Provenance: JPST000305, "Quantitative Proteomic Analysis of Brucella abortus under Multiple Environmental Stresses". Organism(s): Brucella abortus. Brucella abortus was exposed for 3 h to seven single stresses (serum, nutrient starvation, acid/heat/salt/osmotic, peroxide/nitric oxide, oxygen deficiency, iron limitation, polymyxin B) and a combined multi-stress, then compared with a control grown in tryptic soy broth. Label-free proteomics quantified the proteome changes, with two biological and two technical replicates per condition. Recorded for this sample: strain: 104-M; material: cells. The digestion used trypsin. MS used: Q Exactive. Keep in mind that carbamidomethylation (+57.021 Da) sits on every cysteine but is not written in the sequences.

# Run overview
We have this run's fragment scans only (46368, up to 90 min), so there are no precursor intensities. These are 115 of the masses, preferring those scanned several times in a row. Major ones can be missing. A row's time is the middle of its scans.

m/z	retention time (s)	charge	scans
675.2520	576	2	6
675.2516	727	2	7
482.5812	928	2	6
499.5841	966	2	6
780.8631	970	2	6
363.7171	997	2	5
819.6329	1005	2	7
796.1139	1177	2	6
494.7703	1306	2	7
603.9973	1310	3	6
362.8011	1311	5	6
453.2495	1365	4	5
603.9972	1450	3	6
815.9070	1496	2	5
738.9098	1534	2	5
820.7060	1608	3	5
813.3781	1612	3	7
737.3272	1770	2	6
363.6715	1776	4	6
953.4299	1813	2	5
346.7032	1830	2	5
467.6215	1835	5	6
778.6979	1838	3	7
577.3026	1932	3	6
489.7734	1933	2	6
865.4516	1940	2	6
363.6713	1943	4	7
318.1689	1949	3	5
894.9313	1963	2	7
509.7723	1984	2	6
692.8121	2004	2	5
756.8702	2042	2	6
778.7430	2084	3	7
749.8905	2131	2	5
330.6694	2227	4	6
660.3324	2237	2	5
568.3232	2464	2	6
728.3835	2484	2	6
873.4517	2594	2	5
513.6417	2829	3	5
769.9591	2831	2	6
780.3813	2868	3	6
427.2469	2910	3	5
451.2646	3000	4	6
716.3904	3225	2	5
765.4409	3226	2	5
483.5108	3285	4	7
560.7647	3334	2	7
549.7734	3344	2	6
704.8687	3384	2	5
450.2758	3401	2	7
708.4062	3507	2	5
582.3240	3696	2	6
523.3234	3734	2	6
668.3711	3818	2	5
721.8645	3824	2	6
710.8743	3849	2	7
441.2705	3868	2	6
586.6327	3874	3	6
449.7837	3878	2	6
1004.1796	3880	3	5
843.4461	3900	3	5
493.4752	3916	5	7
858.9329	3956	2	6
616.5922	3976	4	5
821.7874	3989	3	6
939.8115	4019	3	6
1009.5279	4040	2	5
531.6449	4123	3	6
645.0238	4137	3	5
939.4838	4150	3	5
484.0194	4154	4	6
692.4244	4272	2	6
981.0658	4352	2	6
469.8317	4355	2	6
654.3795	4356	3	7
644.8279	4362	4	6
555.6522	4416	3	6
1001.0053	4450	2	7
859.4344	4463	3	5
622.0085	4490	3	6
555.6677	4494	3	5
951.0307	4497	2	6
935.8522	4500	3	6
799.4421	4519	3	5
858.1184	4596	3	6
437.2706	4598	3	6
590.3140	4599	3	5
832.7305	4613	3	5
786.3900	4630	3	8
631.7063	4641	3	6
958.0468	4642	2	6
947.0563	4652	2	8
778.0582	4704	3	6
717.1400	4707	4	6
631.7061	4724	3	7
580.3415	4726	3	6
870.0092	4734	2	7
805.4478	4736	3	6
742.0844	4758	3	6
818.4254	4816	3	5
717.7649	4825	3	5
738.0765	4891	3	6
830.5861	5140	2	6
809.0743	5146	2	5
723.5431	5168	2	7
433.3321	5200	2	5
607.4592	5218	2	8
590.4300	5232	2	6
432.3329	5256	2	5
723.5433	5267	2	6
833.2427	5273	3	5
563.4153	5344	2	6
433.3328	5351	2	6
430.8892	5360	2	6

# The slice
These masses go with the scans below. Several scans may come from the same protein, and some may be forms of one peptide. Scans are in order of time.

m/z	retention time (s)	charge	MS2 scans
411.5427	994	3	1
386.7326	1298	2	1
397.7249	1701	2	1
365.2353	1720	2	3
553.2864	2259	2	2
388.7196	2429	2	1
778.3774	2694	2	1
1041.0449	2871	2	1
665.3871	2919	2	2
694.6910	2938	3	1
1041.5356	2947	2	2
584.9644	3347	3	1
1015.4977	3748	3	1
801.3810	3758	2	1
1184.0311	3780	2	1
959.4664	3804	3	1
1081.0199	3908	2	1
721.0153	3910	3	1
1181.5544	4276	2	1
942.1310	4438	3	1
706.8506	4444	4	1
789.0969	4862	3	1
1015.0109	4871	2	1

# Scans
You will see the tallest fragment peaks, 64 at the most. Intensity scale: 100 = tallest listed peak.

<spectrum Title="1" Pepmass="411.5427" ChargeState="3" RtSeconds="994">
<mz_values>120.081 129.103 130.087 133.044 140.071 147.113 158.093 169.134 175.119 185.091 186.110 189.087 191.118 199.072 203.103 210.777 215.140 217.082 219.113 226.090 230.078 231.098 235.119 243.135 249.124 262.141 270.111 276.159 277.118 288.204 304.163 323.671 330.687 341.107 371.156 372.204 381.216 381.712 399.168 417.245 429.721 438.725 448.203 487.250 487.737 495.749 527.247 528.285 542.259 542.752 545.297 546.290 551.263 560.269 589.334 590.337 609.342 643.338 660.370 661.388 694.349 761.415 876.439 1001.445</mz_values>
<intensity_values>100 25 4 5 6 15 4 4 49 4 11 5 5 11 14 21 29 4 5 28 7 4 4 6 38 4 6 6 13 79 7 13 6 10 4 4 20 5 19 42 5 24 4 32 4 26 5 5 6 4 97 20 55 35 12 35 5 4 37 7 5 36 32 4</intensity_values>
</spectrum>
Labelled peaks: 175.119 y1 +R | 288.204 y2 +L | 417.245 y3 +E | 660.370 y5 +DK | 330.687 y5^2 | 761.415 y6 +T | 381.216 y6^2 | 876.439 y7 +D | 438.725 y7^2 | 495.749 y8^2 +N | 560.269 y9^2 +E | 243.135 b2 +IE | 158.093 y1-17 | 643.338 y5-17 | 372.204 y6-18^2 | 429.721 y7-18^2 | 551.263 y9-18^2 | 215.140 a2 | 189.087 internal DT-28 | 199.072 internal DT-18 | 217.082 internal DT | 230.078 internal ND
Interpretation: IENDTDKELR
Probability correct: 99%
Not ruled out: n/a
Protein: Uncharacterized protein (BruAb1_1196, Q57CV0)

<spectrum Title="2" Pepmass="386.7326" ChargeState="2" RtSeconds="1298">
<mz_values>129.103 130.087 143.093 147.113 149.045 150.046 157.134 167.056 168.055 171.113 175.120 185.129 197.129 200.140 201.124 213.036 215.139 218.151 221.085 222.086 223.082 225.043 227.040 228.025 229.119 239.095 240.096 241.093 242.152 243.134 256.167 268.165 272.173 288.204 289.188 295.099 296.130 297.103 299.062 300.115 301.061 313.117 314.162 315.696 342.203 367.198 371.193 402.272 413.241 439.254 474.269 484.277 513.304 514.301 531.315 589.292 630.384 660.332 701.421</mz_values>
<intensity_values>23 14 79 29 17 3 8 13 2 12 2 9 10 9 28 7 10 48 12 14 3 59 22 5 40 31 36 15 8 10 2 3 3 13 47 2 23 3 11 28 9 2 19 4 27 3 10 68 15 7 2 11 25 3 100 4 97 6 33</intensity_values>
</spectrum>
Labelled peaks: 147.113 y1 +K | 218.151 y2 +A | 289.188 y3 +A | 402.272 y4 +L | 531.315 y5 +E | 630.384 y6 +V | 315.696 y6^2 | 701.421 y7 +A | 242.152 b3 +AAV | 371.193 b4 +E | 484.277 b5 +L | 129.103 y1-18 | 130.087 y1-17 | 200.140 y2-18 | 201.124 y2-17 | 513.304 y5-18 | 157.134 internal LA-28 | 171.113 internal AV | 185.129 internal LA | 215.139 internal EL-28 | 229.119 internal VE | 243.134 internal EL | 256.167 internal LAA | 342.203 internal VEL | 413.241 internal AVEL
Interpretation: AAVELAAK
Probability correct: 99%
Not ruled out: n/a
Protein: Malonyl CoA-acyl carrier protein transacylase (fabD, Q57ER0)

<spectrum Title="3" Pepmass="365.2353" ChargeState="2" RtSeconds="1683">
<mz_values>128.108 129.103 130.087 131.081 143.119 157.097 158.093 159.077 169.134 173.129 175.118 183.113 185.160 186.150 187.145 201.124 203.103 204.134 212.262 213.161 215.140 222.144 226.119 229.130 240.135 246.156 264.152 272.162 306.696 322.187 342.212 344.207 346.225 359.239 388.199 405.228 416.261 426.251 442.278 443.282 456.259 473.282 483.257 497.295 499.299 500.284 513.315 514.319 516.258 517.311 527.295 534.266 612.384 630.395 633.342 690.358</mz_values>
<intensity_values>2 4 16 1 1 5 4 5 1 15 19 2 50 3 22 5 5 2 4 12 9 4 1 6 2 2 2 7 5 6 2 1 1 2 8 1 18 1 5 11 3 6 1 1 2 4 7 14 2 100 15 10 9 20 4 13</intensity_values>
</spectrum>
Labelled peaks: 175.118 y1 +R | 246.156 y2 +A | 359.239 y3 +L | 416.261 y4 +G | 517.311 y5 +T | 630.395 y6 +L | 213.161 b2 +VL | 158.093 y1-17 | 229.130 y2-17 | 342.212 y3-17 | 499.299 y5-18 | 500.284 y5-17 | 612.384 y6-18 | 306.696 y6-18^2 | 131.081 internal TG-28 | 159.077 internal TG | 187.145 internal LT-28 | 215.140 internal LT | 272.162 internal LTG
Interpretation: VLTGLAR
Probability correct: 99%
Not ruled out: n/a
Protein: Malonyl CoA-acyl carrier protein transacylase (fabD, Q57ER0)

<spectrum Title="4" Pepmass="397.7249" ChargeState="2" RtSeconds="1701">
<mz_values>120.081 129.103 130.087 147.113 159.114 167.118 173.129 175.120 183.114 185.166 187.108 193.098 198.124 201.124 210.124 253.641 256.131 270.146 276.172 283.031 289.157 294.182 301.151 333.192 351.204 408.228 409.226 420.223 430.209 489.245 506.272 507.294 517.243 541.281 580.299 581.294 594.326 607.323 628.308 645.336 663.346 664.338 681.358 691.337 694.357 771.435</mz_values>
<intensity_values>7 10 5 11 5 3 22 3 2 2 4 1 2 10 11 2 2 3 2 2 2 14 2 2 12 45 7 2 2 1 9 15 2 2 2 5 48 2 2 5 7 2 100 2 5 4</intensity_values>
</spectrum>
Labelled peaks: 147.113 y1 +K | 294.182 y2 +F | 351.204 y3 +G | 408.228 y4 +G | 507.294 y5 +V | 594.326 y6 +S | 681.358 y7 +S | 201.124 b2 +IS | 129.103 y1-18 | 130.087 y1-17 | 276.172 y2-18 | 333.192 y3-18 | 663.346 y7-18 | 664.338 y7-17 | 183.114 b2-18 | 270.146 b3-18 | 173.129 a2 | 159.114 internal SV-28 | 187.108 internal SV | 301.151 internal SVGG | 120.081 Imm-F
Interpretation: ISSVGGFK
Probability correct: 99%
Not ruled out: n/a
Protein: Uncharacterized protein (BruAb1_1196, Q57CV0)

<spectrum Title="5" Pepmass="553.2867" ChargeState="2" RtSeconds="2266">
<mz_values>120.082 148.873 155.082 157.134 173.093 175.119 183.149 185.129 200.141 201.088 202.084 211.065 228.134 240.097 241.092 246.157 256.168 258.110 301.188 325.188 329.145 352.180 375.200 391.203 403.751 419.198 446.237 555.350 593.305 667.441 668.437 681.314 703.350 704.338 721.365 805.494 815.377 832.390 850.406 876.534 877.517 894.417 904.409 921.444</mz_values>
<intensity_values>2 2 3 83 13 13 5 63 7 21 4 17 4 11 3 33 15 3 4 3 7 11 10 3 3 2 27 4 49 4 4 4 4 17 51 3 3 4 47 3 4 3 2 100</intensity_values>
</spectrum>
Labelled peaks: 175.119 y1 +R | 246.157 y2 +A | 375.200 y3 +E | 446.237 y4 +A | 593.305 y5 +F | 721.365 y6 +Q | 850.406 y7 +E | 921.444 y8 +A | 185.129 b2 +AL | 256.168 b3 +A | 703.350 y6-18 | 704.338 y6-17 | 352.180 y6-18^2 | 832.390 y7-18 | 904.409 y8-17 | 157.134 a2 | 173.093 internal AE-28 | 201.088 internal AE | 240.097 internal EQ-18 | 258.110 internal EQ | 329.145 internal AEQ | 120.082 Imm-F
Interpretation: ALAEQFAEAR
Probability correct: 99%
Not ruled out: n/a
Protein: Malonyl CoA-acyl carrier protein transacylase (fabD, Q57ER0)

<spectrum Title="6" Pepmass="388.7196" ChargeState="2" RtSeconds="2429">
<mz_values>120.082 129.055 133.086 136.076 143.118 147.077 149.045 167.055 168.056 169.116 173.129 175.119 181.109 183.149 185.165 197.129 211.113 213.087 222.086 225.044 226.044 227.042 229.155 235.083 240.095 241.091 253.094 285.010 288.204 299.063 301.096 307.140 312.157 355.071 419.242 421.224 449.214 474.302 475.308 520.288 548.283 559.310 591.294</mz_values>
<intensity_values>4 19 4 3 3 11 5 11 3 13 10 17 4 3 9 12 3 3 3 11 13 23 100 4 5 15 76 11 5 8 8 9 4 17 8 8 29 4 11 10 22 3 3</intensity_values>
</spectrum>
Labelled peaks: 229.155 y2 +PL | 253.094 b2 +HD | 449.214 b4 +PV | 548.283 b5 +V | 235.083 b2-18 | 520.288 a5 | 197.129 internal PV | 213.087 internal DP | 312.157 internal DPV
Interpretation: HDPVVPL
Probability correct: 75%
Not ruled out: n/a
Protein: Malonyl CoA-acyl carrier protein transacylase (fabD, Q57ER0), if the peptide is right

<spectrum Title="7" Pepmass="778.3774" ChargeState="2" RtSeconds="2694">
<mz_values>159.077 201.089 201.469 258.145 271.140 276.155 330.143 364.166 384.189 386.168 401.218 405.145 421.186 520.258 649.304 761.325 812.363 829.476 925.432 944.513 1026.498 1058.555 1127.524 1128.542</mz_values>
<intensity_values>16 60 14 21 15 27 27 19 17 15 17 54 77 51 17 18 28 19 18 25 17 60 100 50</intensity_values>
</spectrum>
Labelled peaks: 364.166 y3 +CGK | 421.186 y4 +G | 520.258 y5 +V | 649.304 y6 +E | 812.363 y7 +Y | 1026.498 y9 +TL | 159.077 b2 +SA | 330.143 b4 +NG | 258.145 internal GVT | 271.140 internal NGV
Interpretation: SANGVTTLYEVGCGK
Probability correct: 99%
Not ruled out: n/a
Protein: Malonyl CoA-acyl carrier protein transacylase (fabD, Q57ER0)

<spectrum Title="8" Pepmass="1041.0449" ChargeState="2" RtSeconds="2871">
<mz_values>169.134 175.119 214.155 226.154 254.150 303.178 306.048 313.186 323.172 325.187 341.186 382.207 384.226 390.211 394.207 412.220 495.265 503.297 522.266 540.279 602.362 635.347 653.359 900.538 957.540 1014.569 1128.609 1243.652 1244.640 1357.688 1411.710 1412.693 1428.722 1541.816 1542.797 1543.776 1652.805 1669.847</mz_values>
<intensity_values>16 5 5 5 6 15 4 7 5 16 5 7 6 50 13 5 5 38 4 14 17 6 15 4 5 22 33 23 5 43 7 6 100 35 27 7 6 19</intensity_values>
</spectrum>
Labelled peaks: 175.119 y1 +R | 303.178 y3 +GA | 390.211 y4 +S | 503.297 y5 +I | 602.362 y6 +V | 900.538 y9 +GQL | 957.540 y10 +G | 1014.569 y11 +G | 1128.609 y12 +N | 1243.652 y13 +D | 1357.688 y14 +N | 1428.722 y15 +A | 1541.816 y16 +I | 1669.847 y17 +Q | 412.220 b5 | 540.279 b6 +Q | 653.359 b7 +I | 1411.710 y15-17 | 394.207 b5-18 | 522.266 b6-18 | 635.347 b7-18 | 384.226 a5 | 254.150 internal GPV | 313.186 internal QIA | 325.187 internal PVQ | 382.207 internal GPVQ
Interpretation: ASGPVQIANDNGGGQLVISGAR
Probability correct: 99%
Not ruled out: n/a
Protein: Malonyl CoA-acyl carrier protein transacylase (fabD, Q57ER0)

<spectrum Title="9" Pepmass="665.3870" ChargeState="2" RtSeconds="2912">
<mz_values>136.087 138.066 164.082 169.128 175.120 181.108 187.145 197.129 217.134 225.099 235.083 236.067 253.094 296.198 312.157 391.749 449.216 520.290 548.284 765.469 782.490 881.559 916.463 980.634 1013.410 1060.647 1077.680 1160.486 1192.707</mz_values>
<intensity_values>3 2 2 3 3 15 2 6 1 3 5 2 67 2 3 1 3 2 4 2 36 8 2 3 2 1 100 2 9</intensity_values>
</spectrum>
Labelled peaks: 175.120 y1 +R | 782.490 y7 | 391.749 y7^2 | 881.559 y8 +V | 980.634 y9 +V | 1077.680 y10 +P | 1192.707 y11 +D | 253.094 b2 +HD | 449.216 b4 +PV | 548.284 b5 +V | 765.469 y7-17 | 1060.647 y10-17 | 235.083 b2-18 | 225.099 a2 | 520.290 a5 | 197.129 internal PV | 296.198 internal PVV | 312.157 internal DPV
Interpretation: HDPVVPLIANVR
Probability correct: 99%
Not ruled out: n/a
Protein: Malonyl CoA-acyl carrier protein transacylase (fabD, Q57ER0)

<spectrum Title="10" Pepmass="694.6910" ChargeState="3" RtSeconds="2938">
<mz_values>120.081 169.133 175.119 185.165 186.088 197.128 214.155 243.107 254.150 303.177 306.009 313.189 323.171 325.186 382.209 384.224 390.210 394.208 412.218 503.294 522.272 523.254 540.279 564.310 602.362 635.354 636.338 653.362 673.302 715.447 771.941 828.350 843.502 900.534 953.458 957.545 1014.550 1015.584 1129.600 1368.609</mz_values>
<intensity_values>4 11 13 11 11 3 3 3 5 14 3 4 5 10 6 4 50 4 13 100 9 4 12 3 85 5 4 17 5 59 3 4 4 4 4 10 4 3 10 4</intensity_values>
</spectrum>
Against scan 8, this peptide measures about 0.98 Da heavier. The peaks in common include that scan's b7, y1, y3, y4, y5, y6, y9 and y10. Shifted by that mass: scan 8's y12 to 1129.600.
Labelled peaks: 175.119 y1 +R | 303.177 y3 +GA | 390.210 y4 +S | 503.294 y5 +I | 602.362 y6 +V | 715.447 y7 +L | 843.502 y8 +Q | 900.534 y9 +G | 957.545 y10 +G | 1129.600 y12 +N[+0.9840]G | 412.218 b5 | 540.279 b6 +Q | 653.362 b7 +I | 953.458 b10 +AND | 394.208 b5-18 | 522.272 b6-18 | 523.254 b6-17 | 635.354 b7-18 | 636.338 b7-17 | 384.224 a5 | 169.133 internal PV-28 | 186.088 internal AN | 197.128 internal PV | 243.107 internal GGQ | 254.150 internal GPV | 313.189 internal QIA | 325.186 internal PVQ | 382.209 internal GPVQ
Interpretation: ASGPVQIANDN[+0.9840]GGGQLVISGAR
Probability correct: 90%
Not ruled out: n/a
Protein: Malonyl CoA-acyl carrier protein transacylase (fabD, Q57ER0)

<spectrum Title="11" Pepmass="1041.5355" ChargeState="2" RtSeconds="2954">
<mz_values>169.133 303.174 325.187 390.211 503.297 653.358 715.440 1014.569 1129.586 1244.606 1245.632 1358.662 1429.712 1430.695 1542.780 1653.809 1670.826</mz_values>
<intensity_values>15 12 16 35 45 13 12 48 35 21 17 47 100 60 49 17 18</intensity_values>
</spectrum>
Same neutral mass as scan 10, in a different charge state and at about the same time. Shared peaks include that scan's b7, y3, y4, y5, y7 and y12.
Labelled peaks: 303.174 y3 +GAR | 390.211 y4 +S | 503.297 y5 +I | 715.440 y7 +LV | 1014.569 y11 | 1129.586 y12 +N[+0.9840] | 1244.606 y13 +D | 1358.662 y14 +N | 1429.712 y15 +A | 1542.780 y16 +I | 1670.826 y17 +Q | 653.358 b7 | 1653.809 y17-17 | 325.187 internal PVQ
Interpretation: ASGPVQIANDN[+0.9840]GGGQLVISGAR
Probability correct: 99%
Not ruled out: n/a
Protein: Malonyl CoA-acyl carrier protein transacylase (fabD, Q57ER0)

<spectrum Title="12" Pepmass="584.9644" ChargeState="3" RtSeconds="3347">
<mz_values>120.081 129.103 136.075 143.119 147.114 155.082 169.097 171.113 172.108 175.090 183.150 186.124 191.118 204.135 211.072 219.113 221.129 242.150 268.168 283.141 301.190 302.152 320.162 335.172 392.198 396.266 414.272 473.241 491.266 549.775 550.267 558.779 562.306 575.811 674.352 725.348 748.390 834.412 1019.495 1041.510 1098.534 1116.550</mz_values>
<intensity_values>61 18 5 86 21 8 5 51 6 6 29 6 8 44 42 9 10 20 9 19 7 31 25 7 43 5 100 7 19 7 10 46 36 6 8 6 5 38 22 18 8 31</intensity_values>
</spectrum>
Labelled peaks: 147.114 y1 +K | 204.135 y2 +G | 335.172 y3 +M | 392.198 y4 +G | 491.266 y5 +V | 562.306 y6 +A | 834.412 y9 +GSQ | 1019.495 y11 +GQ | 1116.550 y12 +P | 558.779 y12^2 | 171.113 b2 +AV | 242.150 b3 +A | 129.103 y1-18 | 186.124 y2-18 | 1098.534 y12-18 | 549.775 y12-18^2 | 550.267 y12-17^2 | 143.119 a2 | 155.082 internal PG | 191.118 internal AF-28 | 219.113 internal AF | 283.141 internal PGQ | 302.152 internal FPG | 320.162 internal AFT | 120.081 Imm-F
Interpretation: AVAFTFPGQGSQAVGMGK
Probability correct: 99%
Not ruled out: n/a
Protein: Malonyl CoA-acyl carrier protein transacylase (fabD, Q57ER0)

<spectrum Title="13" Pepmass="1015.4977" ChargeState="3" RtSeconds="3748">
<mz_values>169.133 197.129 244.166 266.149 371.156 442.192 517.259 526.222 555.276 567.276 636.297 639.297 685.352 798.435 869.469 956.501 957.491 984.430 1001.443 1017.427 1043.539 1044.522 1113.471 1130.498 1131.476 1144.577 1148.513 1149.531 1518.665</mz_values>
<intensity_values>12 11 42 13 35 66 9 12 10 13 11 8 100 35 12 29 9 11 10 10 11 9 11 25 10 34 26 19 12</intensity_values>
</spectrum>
Labelled peaks: 244.166 y2 +PK | 517.259 y5 +SAD | 685.352 y7 +PA | 798.435 y8 +I | 869.469 y9 +A | 956.501 y10 +S | 1043.539 y11 +S | 1144.577 y12 +T | 1001.443 b9 | 1148.513 b10 +F | 1518.665 b14 | 639.297 b6-17 | 1130.498 b10-18 | 1131.476 b10-17 | 169.133 internal PV-28 | 197.129 internal PV | 371.156 internal PASD | 442.192 internal PASAD | 567.276 internal PASDPV
Interpretation: QLDEGLEDTFPASDPVSVTSSAIPASADPK
Probability correct: 90%
Not ruled out: n/a
Protein: Uncharacterized protein (BruAb1_1196, Q57CV0)

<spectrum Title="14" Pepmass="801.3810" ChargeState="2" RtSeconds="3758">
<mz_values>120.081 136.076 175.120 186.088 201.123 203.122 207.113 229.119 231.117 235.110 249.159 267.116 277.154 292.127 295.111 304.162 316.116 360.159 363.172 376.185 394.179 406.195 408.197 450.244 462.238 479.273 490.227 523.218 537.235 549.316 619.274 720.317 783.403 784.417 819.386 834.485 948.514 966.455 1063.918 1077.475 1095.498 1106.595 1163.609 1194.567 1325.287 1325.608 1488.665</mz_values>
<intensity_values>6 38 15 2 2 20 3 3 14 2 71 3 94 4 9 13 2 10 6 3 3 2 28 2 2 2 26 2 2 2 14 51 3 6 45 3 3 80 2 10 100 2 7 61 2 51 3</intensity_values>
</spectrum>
Labelled peaks: 175.120 y1 +R | 304.162 y2 +E | 490.227 y4 +GE | 619.274 y5 +E | 720.317 y6 +T | 819.386 y7 +V | 966.455 y8 +F | 1095.498 y9 +E | 1194.567 y10 +V | 1325.608 y11 +M | 1488.665 y12 +Y | 277.154 b2 +LY | 408.197 b3 +M | 249.159 a2 | 201.123 internal VT | 203.122 internal MV-28 | 229.119 internal VE | 231.117 internal MV | 267.116 internal YM-28 | 295.111 internal YM | 316.116 internal EGE | 360.159 internal MVE | 376.185 internal VEF | 394.179 internal YMV | 120.081 Imm-F | 136.076 Imm-Y
Interpretation: LYMVEFVTEGEER
Probability correct: 99%
Not ruled out: n/a
Protein: Uncharacterized protein (BruAb1_1196, Q57CV0)

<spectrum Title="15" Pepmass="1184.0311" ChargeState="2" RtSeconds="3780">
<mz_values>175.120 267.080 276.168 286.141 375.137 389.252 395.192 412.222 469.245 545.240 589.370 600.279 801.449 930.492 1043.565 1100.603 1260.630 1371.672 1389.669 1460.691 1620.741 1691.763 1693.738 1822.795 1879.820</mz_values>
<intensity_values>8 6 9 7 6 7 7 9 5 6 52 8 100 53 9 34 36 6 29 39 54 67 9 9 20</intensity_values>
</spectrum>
Labelled peaks: 175.120 y1 +R | 276.168 y2 +T | 389.252 y3 +L | 589.370 y5 +SL | 801.449 y7 +PD | 930.492 y8 +E | 1043.565 y9 +I | 1100.603 y10 +G | 1260.630 y11 +C | 1389.669 y12 +E | 1460.691 y13 +A | 1620.741 y14 +C | 1691.763 y15 +A | 1822.795 y16 +M | 1879.820 y17 +G | 286.141 b3 +LGD | 545.240 b6 +AMG | 1371.672 y12-18 | 375.137 internal GDAM
Interpretation: LGDAMGMACAECGIEPDSLLTR
Probability correct: 99%
Not ruled out: n/a
Protein: Uncharacterized protein (BruAb1_1196, Q57CV0)

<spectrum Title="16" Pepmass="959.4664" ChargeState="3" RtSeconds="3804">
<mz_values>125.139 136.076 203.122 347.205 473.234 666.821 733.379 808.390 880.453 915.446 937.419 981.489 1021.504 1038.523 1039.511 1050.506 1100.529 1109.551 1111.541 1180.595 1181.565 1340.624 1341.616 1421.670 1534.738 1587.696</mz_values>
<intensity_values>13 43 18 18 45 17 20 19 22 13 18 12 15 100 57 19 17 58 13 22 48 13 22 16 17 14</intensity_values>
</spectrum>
Labelled peaks: 347.205 y3 +TAR | 733.379 y7 | 880.453 y8 +F | 981.489 y9 +T | 1038.523 y10 +G | 1109.551 y11 +A | 1180.595 y12 +A | 1340.624 y13 +C | 1100.529 b11 | 1421.670 b14 +YSA | 1534.738 b15 +L | 1021.504 y10-17 | 666.821 b13-18^2 | 1341.616 b27-18^2 | 136.076 Imm-Y
Interpretation: VSYVAGHSLGEYSALCAAGTFSLADTAR as its M+2 isotope
Probability correct: 90%
Not ruled out: n/a
Protein: Malonyl CoA-acyl carrier protein transacylase (fabD, Q57ER0)

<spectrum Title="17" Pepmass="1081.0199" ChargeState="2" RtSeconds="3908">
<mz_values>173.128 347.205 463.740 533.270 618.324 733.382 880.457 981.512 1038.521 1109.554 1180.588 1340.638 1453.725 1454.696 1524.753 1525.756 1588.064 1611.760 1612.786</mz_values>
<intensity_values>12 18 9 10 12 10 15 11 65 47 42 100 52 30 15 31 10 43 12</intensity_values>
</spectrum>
Labelled peaks: 347.205 y3 +TAR | 533.270 y5 +AD | 733.382 y7 +SL | 880.457 y8 +F | 981.512 y9 +T | 1038.521 y10 +G | 1109.554 y11 +A | 1180.588 y12 +A | 1340.638 y13 +C | 1453.725 y14 +L | 1524.753 y15 +A | 1611.760 y16 +S | 173.128 a2
Interpretation: SLGEYSALCAAGTFSLADTAR
Probability correct: 99%
Not ruled out: n/a
Protein: Malonyl CoA-acyl carrier protein transacylase (fabD, Q57ER0)

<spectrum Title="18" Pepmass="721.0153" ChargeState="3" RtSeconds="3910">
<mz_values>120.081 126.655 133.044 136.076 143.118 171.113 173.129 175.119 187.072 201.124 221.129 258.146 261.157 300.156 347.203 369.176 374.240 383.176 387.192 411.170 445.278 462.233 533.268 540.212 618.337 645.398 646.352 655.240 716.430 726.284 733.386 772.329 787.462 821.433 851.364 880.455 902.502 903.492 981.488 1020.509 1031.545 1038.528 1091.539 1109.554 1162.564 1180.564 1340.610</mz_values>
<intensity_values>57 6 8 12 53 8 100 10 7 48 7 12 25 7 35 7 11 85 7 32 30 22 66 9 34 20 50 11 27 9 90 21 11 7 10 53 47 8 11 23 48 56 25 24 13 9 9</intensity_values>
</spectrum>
The same neutral mass as scan 17, in a different charge state and at about the same time. The peaks in common include that scan's y3, y5, y7, y8, y10, y11 and y13.
Labelled peaks: 175.119 y1 +R | 347.203 y3 +TA | 462.233 y4 +D | 533.268 y5 +A | 646.352 y6 +L | 733.386 y7 +S | 880.455 y8 +F | 981.488 y9 +T | 1038.528 y10 +G | 1109.554 y11 +A | 1340.610 y13 +CA | 201.124 b2 +SL | 258.146 b3 +G | 387.192 b4 +E | 1020.509 y10-18 | 1091.539 y11-18 | 369.176 b4-18 | 173.129 a2 | 143.118 internal LG-28 | 171.113 internal LG | 187.072 internal GE | 300.156 internal LGE | 120.081 Imm-F | 133.044 Imm-C(cam) | 136.076 Imm-Y
Interpretation: SLGEYSALCAAGTFSLADTAR
Probability correct: 99%
Not ruled out: n/a
Protein: Malonyl CoA-acyl carrier protein transacylase (fabD, Q57ER0)

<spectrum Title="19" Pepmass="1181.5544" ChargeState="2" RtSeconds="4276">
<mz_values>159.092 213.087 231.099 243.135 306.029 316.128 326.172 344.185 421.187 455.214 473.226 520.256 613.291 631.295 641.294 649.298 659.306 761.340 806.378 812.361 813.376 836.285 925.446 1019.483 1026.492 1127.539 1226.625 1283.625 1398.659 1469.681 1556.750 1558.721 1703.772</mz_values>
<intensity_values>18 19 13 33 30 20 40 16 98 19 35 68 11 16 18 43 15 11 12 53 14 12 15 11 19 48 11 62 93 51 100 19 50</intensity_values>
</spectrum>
Relative to scan 7, the neutral mass is about 806.35 Da heavier. Recurring here: that scan's y4, y5, y6, y7 and y9.
Labelled peaks: 421.187 y4 | 520.256 y5 +V | 649.298 y6 +E | 812.361 y7 +Y | 925.446 y8 +L | 1026.492 y9 +T | 1127.539 y10 +T | 1226.625 y11 +V | 1283.625 y12 +G | 1398.659 y13 +N[+0.9840] | 1469.681 y14 +A | 1556.750 y15 +S | 1703.772 y16 +F | 231.099 b2 +ET | 344.185 b3 +I | 473.226 b4 +E | 659.306 b5 +W | 806.378 b6 +F | 631.295 y6-18 | 213.087 b2-18 | 326.172 b3-18 | 455.214 b4-18 | 641.294 b5-18 | 243.135 internal IE | 316.128 internal EW | 159.092 Imm-W
Interpretation: ETIEWFSAN[+0.9840]GVTTLYEVGCGK
Probability correct: 99%
Not ruled out: n/a
Protein: Malonyl CoA-acyl carrier protein transacylase (fabD, Q57ER0)

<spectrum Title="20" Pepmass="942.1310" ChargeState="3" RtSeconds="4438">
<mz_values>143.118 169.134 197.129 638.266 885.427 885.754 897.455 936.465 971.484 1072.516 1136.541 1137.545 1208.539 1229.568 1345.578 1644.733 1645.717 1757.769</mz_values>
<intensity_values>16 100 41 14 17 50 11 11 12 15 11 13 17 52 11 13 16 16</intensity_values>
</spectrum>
Labelled peaks: 638.266 y5 | 1208.539 y11 | 1345.578 y12 +H | 1644.733 y15 +GLE | 971.484 y18^2 +AII | 1072.516 y20^2 +MA | 1136.541 y22^2 +GA | 1229.568 y24^2 +GE | 885.427 y26^3 +PV | 143.118 a2 | 936.465 precursor-17^3 | 885.754 y26^3 isotope
Interpretation: AVPVGEGAMAAIIGLEHGDVEAVCMEAK
Probability correct: 90%
Not ruled out: n/a
Protein: Malonyl CoA-acyl carrier protein transacylase (fabD, Q57ER0)

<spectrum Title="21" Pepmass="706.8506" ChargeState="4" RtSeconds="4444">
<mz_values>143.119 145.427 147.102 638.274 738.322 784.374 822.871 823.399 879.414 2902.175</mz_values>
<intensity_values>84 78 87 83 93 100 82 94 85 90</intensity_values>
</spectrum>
Labelled peaks: 638.274 y5 | 822.871 y15^2 | 879.414 y16^2 +I | 143.119 a2
Interpretation: AVPVGEGAMAAIIGLEHGDVEAVCMEAK
Probability correct: 60%
Not ruled out: n/a
Protein: Malonyl CoA-acyl carrier protein transacylase (fabD, Q57ER0), if the peptide is right

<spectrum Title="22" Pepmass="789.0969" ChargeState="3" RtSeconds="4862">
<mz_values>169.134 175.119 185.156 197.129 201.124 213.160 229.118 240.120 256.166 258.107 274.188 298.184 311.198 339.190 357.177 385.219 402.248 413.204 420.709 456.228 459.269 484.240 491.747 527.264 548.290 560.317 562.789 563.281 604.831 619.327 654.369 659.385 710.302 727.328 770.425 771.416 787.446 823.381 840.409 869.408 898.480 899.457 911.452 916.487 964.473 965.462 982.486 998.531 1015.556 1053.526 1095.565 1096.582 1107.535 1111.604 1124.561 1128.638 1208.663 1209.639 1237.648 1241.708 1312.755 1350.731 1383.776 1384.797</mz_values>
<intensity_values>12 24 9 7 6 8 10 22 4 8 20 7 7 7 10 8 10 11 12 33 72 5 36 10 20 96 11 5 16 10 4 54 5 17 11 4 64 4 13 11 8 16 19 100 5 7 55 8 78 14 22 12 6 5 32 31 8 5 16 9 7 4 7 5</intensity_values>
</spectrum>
Labelled peaks: 175.119 y1 +R | 274.188 y2 +V | 402.248 y3 +Q | 459.269 y4 +G | 560.317 y5 +T | 659.385 y6 +V | 787.446 y7 +Q | 916.487 y8 +E | 1015.556 y9 +V | 1128.638 y10 +L | 1312.755 y12 +AL | 869.408 b9 | 982.486 b10 +I | 1053.526 b11 +A | 1124.561 b12 +A | 1237.648 b13 +L | 1350.731 b14 +L | 385.219 y3-17 | 770.425 y7-17 | 898.480 y8-18 | 899.457 y8-17 | 998.531 y9-17 | 1111.604 y10-17 | 964.473 b10-18 | 965.462 b10-17 | 1107.535 b12-17 | 169.134 internal PV-28 | 197.129 internal PV | 201.124 internal VT | 213.160 internal LV | 229.118 internal VE | 256.166 internal IAA | 258.107 internal EQ | 357.177 internal NEI | 413.204 internal PVTD | 484.240 internal PVTDA
Interpretation: AAPVTDANEIAALLVEQVTGQVR
Probability correct: 99%
Not ruled out: n/a
Protein: Malonyl CoA-acyl carrier protein transacylase (fabD, Q57ER0)

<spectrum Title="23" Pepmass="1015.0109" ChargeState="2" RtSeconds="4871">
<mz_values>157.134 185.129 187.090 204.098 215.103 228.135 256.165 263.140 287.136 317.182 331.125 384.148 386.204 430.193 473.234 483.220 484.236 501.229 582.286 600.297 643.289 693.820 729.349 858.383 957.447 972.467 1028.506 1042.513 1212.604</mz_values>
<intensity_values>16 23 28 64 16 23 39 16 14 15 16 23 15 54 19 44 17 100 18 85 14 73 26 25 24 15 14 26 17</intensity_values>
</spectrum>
Labelled peaks: 204.098 y2 +NA | 317.182 y3 +L | 215.103 b2 +DV | 430.193 b5 +SGA | 501.229 b6 +A | 600.297 b7 +V | 483.220 b6-18 | 582.286 b7-18 | 473.234 a6 | 157.134 internal AL-28 | 185.129 internal AL | 228.135 internal LN | 256.165 internal AAL | 287.136 internal SGAA
Interpretation: DVSGAAVGSAEEIEAALAALNA
Probability correct: 90%
Not ruled out: n/a
Protein: Malonyl CoA-acyl carrier protein transacylase (fabD, Q57ER0)

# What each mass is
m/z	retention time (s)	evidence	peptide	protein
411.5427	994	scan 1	IENDTDKELR	Uncharacterized protein (Q57CV0)
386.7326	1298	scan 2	AAVELAAK	fabD
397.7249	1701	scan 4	ISSVGGFK	Uncharacterized protein (Q57CV0)
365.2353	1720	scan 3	VLTGLAR	fabD
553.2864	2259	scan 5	ALAEQFAEAR	fabD
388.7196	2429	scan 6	HDPVVPL (uncertain)	fabD, if the peptide is right
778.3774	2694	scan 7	SANGVTTLYEVGCGK	fabD
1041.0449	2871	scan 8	ASGPVQIANDNGGGQLVISGAR	fabD
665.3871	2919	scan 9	HDPVVPLIANVR	fabD
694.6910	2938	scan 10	ASGPVQIANDN[+0.9840]GGGQLVISGAR	fabD
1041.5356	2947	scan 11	ASGPVQIANDN[+0.9840]GGGQLVISGAR	fabD
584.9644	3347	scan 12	AVAFTFPGQGSQAVGMGK	fabD
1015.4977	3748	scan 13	QLDEGLEDTFPASDPVSVTSSAIPASADPK	Uncharacterized protein (Q57CV0)
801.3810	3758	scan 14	LYMVEFVTEGEER	Uncharacterized protein (Q57CV0)
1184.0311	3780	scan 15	LGDAMGMACAECGIEPDSLLTR	Uncharacterized protein (Q57CV0)
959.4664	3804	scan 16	VSYVAGHSLGEYSALCAAGTFSLADTAR as its M+2 isotope	fabD
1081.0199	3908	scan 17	SLGEYSALCAAGTFSLADTAR	fabD
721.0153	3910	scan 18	SLGEYSALCAAGTFSLADTAR	fabD
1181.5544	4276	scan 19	ETIEWFSAN[+0.9840]GVTTLYEVGCGK	fabD
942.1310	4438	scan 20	AVPVGEGAMAAIIGLEHGDVEAVCMEAK	fabD
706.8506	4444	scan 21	AVPVGEGAMAAIIGLEHGDVEAVCMEAK (uncertain)	fabD, if the peptide is right
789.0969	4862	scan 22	AAPVTDANEIAALLVEQVTGQVR	fabD
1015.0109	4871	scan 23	DVSGAAVGSAEEIEAALAALNA	fabD

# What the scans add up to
- Scans 1, 4, 13, 14 and 15: 5 peptides of Uncharacterized protein (BruAb1_1196, Q57CV0). These scans cover residues 31-51, 56-65, 77-98 and 113-142 of its 143 residues.
- Scans 2, 3, 5, 7, 8, 9, 10, 11, 12, 16, 17, 18, 19, 20, 22 and 23: 13 peptides of Malonyl CoA-acyl carrier protein transacylase (fabD, Q57ER0). These scans cover residues 2-29, 87-114, 126-183, 224-258, 261-288 and 293-314 of its 314 residues. Scans 6 and 21 may belong here too.